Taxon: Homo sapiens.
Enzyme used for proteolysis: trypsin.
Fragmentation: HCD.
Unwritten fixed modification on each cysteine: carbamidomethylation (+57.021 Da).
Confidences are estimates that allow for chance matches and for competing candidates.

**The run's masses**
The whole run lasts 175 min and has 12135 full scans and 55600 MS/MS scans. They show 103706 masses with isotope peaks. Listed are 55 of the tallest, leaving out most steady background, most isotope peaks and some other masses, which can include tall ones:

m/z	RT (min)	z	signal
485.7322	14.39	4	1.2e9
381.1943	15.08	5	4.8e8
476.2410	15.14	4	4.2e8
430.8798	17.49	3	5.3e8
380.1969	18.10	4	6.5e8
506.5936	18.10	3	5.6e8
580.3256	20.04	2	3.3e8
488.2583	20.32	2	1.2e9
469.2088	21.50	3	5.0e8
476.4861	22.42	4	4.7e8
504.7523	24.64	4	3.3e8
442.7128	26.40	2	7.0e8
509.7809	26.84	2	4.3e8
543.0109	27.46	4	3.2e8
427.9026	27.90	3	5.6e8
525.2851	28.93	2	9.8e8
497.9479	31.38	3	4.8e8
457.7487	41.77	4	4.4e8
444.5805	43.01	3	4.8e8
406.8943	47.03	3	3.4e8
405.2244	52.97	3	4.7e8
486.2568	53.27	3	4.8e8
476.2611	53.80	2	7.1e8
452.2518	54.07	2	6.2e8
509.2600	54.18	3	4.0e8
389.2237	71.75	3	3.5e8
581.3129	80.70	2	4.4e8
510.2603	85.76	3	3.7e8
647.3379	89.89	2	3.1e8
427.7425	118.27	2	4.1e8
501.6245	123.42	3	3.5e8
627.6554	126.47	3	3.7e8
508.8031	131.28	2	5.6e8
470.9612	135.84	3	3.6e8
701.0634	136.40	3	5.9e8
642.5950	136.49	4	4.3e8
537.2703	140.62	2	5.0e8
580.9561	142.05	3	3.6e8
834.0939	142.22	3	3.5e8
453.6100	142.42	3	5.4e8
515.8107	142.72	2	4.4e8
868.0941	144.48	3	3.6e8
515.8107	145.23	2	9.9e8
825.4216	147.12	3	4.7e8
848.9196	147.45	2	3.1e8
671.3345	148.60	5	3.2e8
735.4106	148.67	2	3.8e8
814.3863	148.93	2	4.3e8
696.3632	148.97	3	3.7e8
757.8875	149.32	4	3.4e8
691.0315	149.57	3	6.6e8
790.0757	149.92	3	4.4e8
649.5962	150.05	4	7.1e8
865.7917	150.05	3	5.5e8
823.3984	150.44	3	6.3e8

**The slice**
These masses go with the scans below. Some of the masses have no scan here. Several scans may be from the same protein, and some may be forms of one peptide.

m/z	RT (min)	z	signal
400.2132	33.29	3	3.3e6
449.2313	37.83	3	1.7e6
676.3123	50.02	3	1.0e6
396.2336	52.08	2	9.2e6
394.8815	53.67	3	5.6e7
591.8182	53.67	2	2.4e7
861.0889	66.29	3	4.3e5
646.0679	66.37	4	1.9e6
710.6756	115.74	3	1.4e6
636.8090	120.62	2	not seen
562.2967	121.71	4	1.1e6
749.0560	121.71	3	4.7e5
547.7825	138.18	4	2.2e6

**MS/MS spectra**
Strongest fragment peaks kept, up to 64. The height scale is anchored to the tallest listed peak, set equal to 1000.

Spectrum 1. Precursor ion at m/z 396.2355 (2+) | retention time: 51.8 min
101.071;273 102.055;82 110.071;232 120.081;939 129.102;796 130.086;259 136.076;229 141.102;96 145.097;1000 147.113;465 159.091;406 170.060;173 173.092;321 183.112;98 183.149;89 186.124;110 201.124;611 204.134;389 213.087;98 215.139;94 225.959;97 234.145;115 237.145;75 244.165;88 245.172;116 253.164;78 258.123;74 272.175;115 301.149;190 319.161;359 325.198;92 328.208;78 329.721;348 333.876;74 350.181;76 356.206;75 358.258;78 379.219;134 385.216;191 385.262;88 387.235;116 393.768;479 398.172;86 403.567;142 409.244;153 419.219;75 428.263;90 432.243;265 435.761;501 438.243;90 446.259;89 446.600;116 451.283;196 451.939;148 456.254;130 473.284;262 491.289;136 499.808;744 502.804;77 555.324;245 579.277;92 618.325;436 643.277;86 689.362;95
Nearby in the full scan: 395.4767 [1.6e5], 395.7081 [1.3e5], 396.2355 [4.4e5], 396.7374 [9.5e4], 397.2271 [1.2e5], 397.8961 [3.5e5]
Call: KGHKHGK
Assignment confidence: moderate, 65%
Source protein: A-kinase anchor protein 11 (AKAP11, Q9UKA4), if the peptide is right
Fragment assignments: 110.071 is immonium H; 129.102 is y1-H2O; 130.086 is y1-NH3; 147.113 is y1; 186.124 is b2; 204.134 is y2; 387.235 is parent-H2O++; 451.283 is b4

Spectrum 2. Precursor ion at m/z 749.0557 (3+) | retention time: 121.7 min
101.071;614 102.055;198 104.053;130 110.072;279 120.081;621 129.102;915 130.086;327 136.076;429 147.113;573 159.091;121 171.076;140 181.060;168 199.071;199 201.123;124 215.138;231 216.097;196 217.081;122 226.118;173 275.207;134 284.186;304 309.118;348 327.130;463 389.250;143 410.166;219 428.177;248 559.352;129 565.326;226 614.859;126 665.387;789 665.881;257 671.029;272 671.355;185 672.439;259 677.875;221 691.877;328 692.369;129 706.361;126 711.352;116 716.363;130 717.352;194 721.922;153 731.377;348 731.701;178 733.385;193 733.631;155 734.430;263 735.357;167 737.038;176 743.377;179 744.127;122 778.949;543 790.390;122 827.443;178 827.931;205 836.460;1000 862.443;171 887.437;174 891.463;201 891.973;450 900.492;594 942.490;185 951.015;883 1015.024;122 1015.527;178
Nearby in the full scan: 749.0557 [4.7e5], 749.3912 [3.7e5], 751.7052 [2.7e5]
Call: ESQTQDNITVRWDLGLNKK
Assignment confidence: very high, 99%
Source protein: Regulator of nonsense transcripts 1 (UPF1, Q92900)
Fragment assignments: 101.071 is immonium Q; 102.055 is a1; 129.102 is y1-H2O; 130.086 is y1-NH3; 147.113 is y1; 159.091 is immonium W; 199.071 is b2-H2O; 201.123 is internal TV; 215.138 is internal IT; 216.097 is internal SQ; 217.081 is b2; 275.207 is y2; 327.130 is b3-H2O; 389.250 is y3; 428.177 is b4-H2O; 559.352 is y5; 565.326 is y9++; 614.859 is y10++; 665.387 is y11++; 672.439 is y6; 721.922 is y12++; 743.377 is parent-NH3+++; 778.949 is y13++; 836.460 is y14++; 891.973 is y15-NH3++; 900.492 is y15++; 951.015 is y16++

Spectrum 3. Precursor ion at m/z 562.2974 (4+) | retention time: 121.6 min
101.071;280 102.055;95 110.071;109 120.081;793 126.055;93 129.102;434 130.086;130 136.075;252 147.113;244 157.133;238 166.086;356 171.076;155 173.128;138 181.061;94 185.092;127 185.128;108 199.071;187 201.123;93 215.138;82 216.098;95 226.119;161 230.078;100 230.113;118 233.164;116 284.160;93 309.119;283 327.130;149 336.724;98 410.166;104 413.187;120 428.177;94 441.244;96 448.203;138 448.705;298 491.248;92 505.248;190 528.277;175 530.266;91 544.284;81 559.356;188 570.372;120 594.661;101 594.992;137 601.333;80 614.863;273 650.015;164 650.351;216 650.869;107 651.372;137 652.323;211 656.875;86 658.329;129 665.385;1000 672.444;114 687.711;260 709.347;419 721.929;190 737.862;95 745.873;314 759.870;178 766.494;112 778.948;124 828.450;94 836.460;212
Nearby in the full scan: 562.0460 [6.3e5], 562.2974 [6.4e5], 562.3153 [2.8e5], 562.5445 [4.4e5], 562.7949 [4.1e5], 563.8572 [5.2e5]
Call: ESQTQDNITVRWDLGLNKK at M+1
Assignment confidence: high, 90%
Source protein: Regulator of nonsense transcripts 1 (UPF1, Q92900)
Fragment assignments: 101.071 is immonium Q; 102.055 is a1; 129.102 is y1-H2O; 130.086 is y1-NH3; 147.113 is y1; 199.071 is b2-H2O; 327.130 is b3-H2O; 336.724 is y6++; 428.177 is b4-H2O; 559.356 is y5; 614.863 is y10++; 656.875 is y11-NH3++; 665.385 is y11++; 672.444 is y6; 721.929 is y12++; 778.948 is y13++; 836.460 is y14++

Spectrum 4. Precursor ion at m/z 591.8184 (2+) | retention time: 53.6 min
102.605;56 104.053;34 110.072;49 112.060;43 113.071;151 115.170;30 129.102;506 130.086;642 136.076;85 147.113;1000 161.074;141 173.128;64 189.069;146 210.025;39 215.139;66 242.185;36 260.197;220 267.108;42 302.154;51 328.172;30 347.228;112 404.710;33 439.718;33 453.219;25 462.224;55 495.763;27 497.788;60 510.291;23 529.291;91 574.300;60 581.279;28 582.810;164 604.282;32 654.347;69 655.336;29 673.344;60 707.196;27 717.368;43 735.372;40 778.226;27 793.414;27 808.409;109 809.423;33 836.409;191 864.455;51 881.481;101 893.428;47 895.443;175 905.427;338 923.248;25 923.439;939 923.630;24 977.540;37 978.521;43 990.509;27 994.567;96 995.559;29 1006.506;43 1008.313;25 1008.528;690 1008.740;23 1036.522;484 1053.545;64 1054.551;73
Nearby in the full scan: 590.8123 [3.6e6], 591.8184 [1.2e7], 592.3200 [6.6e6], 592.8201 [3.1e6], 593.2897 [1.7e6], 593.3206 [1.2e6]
Call: GMLARGSYSIK
Assignment confidence: very high, 99%
Source protein: Rho GDP-dissociation inhibitor 1 (ARHGDIA, P52565)
Fragment assignments: 104.053 is immonium M; 129.102 is y1-H2O; 130.086 is y1-NH3; 136.076 is immonium Y; 147.113 is y1; 161.074 is a2; 189.069 is b2; 242.185 is y2-H2O; 260.197 is y2; 302.154 is b3; 328.172 is b7-H2O++; 347.228 is y3; 453.219 is b9-H2O++; 462.224 is b9++; 497.788 is y9++; 510.291 is y4; 529.291 is b5; 582.810 is parent-H2O++; 654.347 is y6; 655.336 is b7-H2O; 673.344 is b7; 793.414 is y7-NH3; 808.409 is a8; 836.409 is b8; 864.455 is y8-NH3; 881.481 is y8; 895.443 is a9; 905.427 is b9-H2O; 923.439 is b9; 977.540 is y9-NH3; 994.567 is y9; 1008.528 is a10; 1036.522 is b10

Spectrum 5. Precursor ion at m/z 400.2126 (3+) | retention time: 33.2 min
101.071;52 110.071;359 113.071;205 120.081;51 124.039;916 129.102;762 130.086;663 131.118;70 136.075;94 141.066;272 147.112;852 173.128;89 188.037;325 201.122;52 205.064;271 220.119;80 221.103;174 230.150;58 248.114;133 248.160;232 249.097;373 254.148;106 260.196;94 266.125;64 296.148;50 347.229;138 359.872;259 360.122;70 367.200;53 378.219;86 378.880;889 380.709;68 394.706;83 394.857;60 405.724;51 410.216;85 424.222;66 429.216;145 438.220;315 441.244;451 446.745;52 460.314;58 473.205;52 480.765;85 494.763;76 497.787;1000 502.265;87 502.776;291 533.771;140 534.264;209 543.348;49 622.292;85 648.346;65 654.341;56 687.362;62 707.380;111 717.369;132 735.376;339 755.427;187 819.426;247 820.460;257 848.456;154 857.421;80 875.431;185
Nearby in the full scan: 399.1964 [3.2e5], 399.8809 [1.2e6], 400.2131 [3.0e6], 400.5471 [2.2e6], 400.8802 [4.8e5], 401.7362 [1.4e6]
Compared with scan 4, the neutral mass is about 15.99 Da heavier. Shared peaks include scan 4's y1, y2, y3, y6 and y9++. Moved by the same mass: that scan's b2 to 205.064.
Call: GM(+15.99)LARGSYSIK
Assignment confidence: very high, 99%
Source protein: Rho GDP-dissociation inhibitor 1 (ARHGDIA, P52565)
Fragment assignments: 129.102 is y1-H2O; 130.086 is y1-NH3; 136.075 is immonium Y; 141.066 is b2-CH4SO; 147.112 is y1; 205.064 is b2; 254.148 is b3-CH4SO; 260.196 is y2; 347.229 is y3; 378.880 is parent-CH4SO+++; 405.724 is y7++; 441.244 is y8++; 497.787 is y9++; 654.341 is y6; 875.431 is b9-CH4SO

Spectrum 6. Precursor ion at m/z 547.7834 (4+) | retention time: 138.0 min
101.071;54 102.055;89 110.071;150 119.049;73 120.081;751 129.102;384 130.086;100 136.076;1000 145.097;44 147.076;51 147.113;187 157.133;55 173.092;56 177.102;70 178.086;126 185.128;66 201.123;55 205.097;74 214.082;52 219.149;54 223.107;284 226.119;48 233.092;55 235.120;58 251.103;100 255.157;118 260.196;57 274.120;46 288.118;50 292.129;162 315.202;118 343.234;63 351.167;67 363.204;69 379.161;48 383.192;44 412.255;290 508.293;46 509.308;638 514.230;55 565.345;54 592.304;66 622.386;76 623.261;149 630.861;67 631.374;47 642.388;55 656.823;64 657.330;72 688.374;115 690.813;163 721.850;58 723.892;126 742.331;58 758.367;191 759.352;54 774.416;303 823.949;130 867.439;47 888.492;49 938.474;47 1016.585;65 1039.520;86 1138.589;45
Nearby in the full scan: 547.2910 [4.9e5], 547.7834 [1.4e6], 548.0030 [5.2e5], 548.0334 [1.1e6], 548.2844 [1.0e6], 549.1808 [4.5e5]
Call: YSSGFVTADMIKEHLPPPAK
Assignment confidence: very high, 99%
Source protein: NADH-cytochrome b5 reductase 2 (CYB5R2, Q6BCY4)
Fragment assignments: 102.055 is immonium E; 110.071 is immonium H; 120.081 is immonium F; 129.102 is y1-H2O; 130.086 is y1-NH3; 136.076 is immonium Y; 145.097 is internal TA-CO; 147.113 is y1; 173.092 is internal TA; 177.102 is internal GF-CO; 201.123 is y2-NH3; 205.097 is internal GF; 223.107 is a2; 233.092 is b2-H2O; 251.103 is b2; 255.157 is y5++; 274.120 is internal SGF-H2O; 288.118 is internal TAD; 292.129 is internal SGF; 315.202 is y3; 363.204 is internal PPPA; 379.161 is internal SSGF; 412.255 is y4; 509.308 is y5; 565.345 is y10++; 622.386 is y6; 630.861 is y11++; 688.374 is y12++; 723.892 is y13++; 774.416 is y14++; 823.949 is y15++; 888.492 is y8; 1016.585 is y9

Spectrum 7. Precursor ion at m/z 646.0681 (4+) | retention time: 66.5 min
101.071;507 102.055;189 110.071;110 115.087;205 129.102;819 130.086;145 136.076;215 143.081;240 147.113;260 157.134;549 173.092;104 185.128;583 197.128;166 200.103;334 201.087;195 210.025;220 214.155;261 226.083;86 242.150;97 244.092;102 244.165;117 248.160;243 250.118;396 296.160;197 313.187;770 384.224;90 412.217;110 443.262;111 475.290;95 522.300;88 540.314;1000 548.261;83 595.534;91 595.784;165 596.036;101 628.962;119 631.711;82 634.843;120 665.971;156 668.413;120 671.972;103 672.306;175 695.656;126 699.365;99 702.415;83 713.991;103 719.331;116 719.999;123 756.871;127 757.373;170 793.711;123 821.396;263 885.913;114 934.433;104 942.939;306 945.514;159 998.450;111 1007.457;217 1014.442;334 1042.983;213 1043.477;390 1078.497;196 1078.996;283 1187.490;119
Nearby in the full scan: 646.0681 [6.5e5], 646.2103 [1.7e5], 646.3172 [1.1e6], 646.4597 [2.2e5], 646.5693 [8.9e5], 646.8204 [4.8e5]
Call: LAQIAAENEEDEHSVNYKPPAQK
Assignment confidence: very high, 99%
Source protein: Rho GDP-dissociation inhibitor 1 (ARHGDIA, P52565)
Fragment assignments: 101.071 is immonium Q; 102.055 is immonium E; 110.071 is immonium H; 115.087 is internal AA-CO; 129.102 is y1-H2O; 130.086 is y1-NH3; 136.076 is immonium Y; 143.081 is internal AA; 147.113 is y1; 157.134 is a2; 173.092 is internal AE-CO; 185.128 is b2; 200.103 is internal AQ; 201.087 is internal AE; 214.155 is internal QI-CO; 226.083 is internal EN-H2O; 242.150 is internal QI; 244.092 is internal EN; 296.160 is b3-NH3; 313.187 is b3; 384.224 is internal AQIA; 443.262 is y4; 540.314 is y5; 628.962 is y16+++; 634.843 is y11++; 668.413 is y6; 671.972 is y17+++; 672.306 is y17+++ isotope; 695.656 is y18+++; 699.365 is y12++; 719.331 is y19+++; 756.871 is y13++; 757.373 is y13++ isotope; 821.396 is y14++; 885.913 is y15++; 934.433 is y16-NH3++; 942.939 is y16++; 945.514 is y8; 998.450 is y17-H2O++; 1007.457 is y17++; 1042.983 is y18++; 1043.477 is y18++ isotope; 1078.497 is y19++; 1078.996 is y19++ isotope

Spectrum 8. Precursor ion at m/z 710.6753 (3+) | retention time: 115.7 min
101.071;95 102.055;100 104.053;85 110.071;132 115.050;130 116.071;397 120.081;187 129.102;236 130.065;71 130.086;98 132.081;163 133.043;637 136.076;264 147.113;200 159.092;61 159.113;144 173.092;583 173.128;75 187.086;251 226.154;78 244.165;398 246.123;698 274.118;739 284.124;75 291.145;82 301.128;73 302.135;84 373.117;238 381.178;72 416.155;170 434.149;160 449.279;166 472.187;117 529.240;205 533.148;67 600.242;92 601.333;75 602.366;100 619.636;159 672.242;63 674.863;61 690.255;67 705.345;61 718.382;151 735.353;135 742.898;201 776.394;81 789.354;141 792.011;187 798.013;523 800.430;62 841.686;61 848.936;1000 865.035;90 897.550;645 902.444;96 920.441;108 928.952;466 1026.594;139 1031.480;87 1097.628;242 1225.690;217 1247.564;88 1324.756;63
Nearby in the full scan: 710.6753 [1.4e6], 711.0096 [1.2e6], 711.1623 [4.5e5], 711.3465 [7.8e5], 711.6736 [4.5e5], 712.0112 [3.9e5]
Call: SWCPDCVQAEPVVREGLK
Assignment confidence: very high, 99%
Source protein: Thioredoxin domain-containing protein 17 (TXNDC17, Q9BRA2)
Fragment assignments: 101.071 is immonium Q; 102.055 is immonium E; 129.102 is y1-H2O; 130.086 is y1-NH3; 133.043 is immonium C(cam); 147.113 is y1; 159.092 is immonium W; 159.113 is y3++; 246.123 is a2; 274.118 is b2; 373.117 is internal CPD; 434.149 is b3; 449.279 is y8++; 472.187 is internal PDCV; 533.148 is internal CPDC; 600.242 is internal PDCVQ; 602.366 is y5; 619.636 is y16+++; 742.898 is y13++; 848.936 is y15++; 897.550 is y8; 920.441 is y16-NH3++; 928.952 is y16++; 1026.594 is y9; 1097.628 is y10; 1225.690 is y11; 1324.756 is y12

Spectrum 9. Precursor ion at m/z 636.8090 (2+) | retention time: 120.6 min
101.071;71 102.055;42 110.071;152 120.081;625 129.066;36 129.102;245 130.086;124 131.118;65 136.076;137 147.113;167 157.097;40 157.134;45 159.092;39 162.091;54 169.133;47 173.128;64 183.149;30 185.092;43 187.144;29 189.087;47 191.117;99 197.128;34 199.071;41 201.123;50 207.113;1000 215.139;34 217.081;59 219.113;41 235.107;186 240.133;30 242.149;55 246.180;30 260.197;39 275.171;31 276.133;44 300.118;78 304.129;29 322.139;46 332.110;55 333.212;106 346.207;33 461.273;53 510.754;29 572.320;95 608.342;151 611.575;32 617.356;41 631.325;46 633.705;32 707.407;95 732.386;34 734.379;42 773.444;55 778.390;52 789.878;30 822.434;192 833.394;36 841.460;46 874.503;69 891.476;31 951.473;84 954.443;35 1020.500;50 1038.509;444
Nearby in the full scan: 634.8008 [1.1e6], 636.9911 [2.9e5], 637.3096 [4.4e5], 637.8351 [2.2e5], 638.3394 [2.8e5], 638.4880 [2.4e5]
Call: SFSEDVFQSVK
Assignment confidence: very high, 99%
Source protein: A-kinase anchor protein 11 (AKAP11, Q9UKA4)
Fragment assignments: 101.071 is immonium Q; 102.055 is immonium E; 120.081 is immonium F; 129.102 is y1-H2O; 130.086 is y1-NH3; 147.113 is y1; 189.087 is internal SE-CO; 199.071 is internal SE-H2O; 207.113 is a2; 217.081 is internal SE; 235.107 is b2; 246.180 is y2; 276.133 is internal FQ; 304.129 is b3-H2O; 322.139 is b3; 332.110 is internal SED; 333.212 is y3; 461.273 is y4; 510.754 is y9-H2O++; 608.342 is y5; 707.407 is y6; 822.434 is y7; 951.473 is y8; 1020.500 is y9-H2O; 1038.509 is y9

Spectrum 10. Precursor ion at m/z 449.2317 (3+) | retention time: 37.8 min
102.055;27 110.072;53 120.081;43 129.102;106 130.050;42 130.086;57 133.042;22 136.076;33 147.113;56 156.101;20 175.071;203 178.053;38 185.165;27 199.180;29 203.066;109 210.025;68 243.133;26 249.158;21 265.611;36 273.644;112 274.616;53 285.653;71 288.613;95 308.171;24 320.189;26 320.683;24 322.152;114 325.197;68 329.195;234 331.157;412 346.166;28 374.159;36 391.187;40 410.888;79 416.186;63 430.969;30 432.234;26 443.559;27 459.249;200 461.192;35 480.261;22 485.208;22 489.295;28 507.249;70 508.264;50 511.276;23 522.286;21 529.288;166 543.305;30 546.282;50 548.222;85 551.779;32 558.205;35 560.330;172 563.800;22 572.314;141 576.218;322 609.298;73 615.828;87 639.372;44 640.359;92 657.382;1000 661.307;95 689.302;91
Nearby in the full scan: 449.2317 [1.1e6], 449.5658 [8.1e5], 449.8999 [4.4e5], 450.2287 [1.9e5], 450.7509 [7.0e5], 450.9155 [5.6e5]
Call: DSGRCIPARWK
Assignment confidence: very high, 99%
Source protein: Prolow-density lipoprotein receptor-related protein 1 (LRP1, Q07954)
Fragment assignments: 129.102 is y1-H2O; 130.086 is y1-NH3; 133.042 is immonium C(cam); 147.113 is y1; 175.071 is a2; 203.066 is b2; 288.613 is b5++; 320.683 is y5-NH3++; 325.197 is internal PAR; 329.195 is y5++; 374.159 is internal GRC; 410.888 is y10+++; 416.186 is b4; 443.559 is parent-NH3+++; 461.192 is internal SGRC; 489.295 is y3; 507.249 is b9++; 511.276 is internal PARW; 543.305 is y4-NH3; 548.222 is a5; 558.205 is b5-H2O; 560.330 is y4; 563.800 is y9-NH3++; 572.314 is y9++; 576.218 is b5; 615.828 is y10++; 640.359 is y5-NH3; 657.382 is y5; 661.307 is a6; 689.302 is b6

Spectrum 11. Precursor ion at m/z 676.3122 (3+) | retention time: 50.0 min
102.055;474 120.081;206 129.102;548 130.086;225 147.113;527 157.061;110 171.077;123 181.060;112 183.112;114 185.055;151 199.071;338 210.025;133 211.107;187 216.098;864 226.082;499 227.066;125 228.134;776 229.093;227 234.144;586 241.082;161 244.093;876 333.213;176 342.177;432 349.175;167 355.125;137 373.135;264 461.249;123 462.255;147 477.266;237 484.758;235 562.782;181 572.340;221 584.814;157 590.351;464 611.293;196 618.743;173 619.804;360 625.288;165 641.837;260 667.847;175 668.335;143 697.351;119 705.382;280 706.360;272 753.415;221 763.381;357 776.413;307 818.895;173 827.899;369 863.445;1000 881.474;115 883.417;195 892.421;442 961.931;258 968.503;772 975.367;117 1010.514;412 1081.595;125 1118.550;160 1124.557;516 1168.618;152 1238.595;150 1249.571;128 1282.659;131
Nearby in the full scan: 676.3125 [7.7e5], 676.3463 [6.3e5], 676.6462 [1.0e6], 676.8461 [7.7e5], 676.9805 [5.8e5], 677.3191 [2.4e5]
Call: NEEENENSISQYKESVK
Assignment confidence: very high, 99%
Source protein: Small ribosomal subunit protein mS35 (MRPS35, P82673)
Fragment assignments: 102.055 is immonium E; 129.102 is y1-H2O; 130.086 is y1-NH3; 147.113 is y1; 216.098 is a2; 226.082 is b2-H2O; 227.066 is b2-NH3; 244.093 is b2; 333.213 is y3; 355.125 is b3-H2O; 373.135 is b3; 462.255 is y4; 484.758 is y8++; 572.340 is y5-H2O; 584.814 is y10++; 590.351 is y5; 641.837 is y11++; 697.351 is y12-H2O++; 706.360 is y12++; 753.415 is y6; 763.381 is y13++; 818.895 is y14-H2O++; 827.899 is y14++; 881.474 is y7; 883.417 is y15-H2O++; 892.421 is y15++; 968.503 is y8; 1081.595 is y9; 1168.618 is y10; 1282.659 is y11
Likely also present: INNFSADIKDSK (2+, m/z 676.35): 228.134 is b2; 234.144 is y2; 342.177 is b3; 477.266 is y4; 705.382 is y6; 776.413 is y7; 863.445 is y8; 1010.514 is y9; 1118.550 is b10; 1124.557 is y10; 1238.595 is y11

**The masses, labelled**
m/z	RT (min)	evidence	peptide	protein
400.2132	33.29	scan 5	GM(+15.99)LARGSYSIK	ARHGDIA
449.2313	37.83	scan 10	DSGRCIPARWK	LRP1
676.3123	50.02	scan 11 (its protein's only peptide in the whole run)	NEEENENSISQYKESVK	MRPS35 (rests on one peptide)
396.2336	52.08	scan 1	KGHKHGK (uncertain)	AKAP11, if the peptide is right
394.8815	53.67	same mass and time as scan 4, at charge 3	GMLARGSYSIK	ARHGDIA
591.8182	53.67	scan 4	GMLARGSYSIK	ARHGDIA
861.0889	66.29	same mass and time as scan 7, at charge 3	LAQIAAENEEDEHSVNYKPPAQK	ARHGDIA
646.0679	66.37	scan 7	LAQIAAENEEDEHSVNYKPPAQK	ARHGDIA
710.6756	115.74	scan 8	SWCPDCVQAEPVVREGLK	TXNDC17
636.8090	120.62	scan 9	SFSEDVFQSVK	AKAP11
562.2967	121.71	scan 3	ESQTQDNITVRWDLGLNKK at M+1	UPF1
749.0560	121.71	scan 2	ESQTQDNITVRWDLGLNKK	UPF1
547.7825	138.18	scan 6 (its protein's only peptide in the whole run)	YSSGFVTADMIKEHLPPPAK	CYB5R2 (rests on one peptide)

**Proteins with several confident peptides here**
- Scans 4, 5 and 7: 2 peptides of Rho GDP-dissociation inhibitor 1 (ARHGDIA, P52565). These scans cover residues 11-33 and 168-178 of its 204 residues.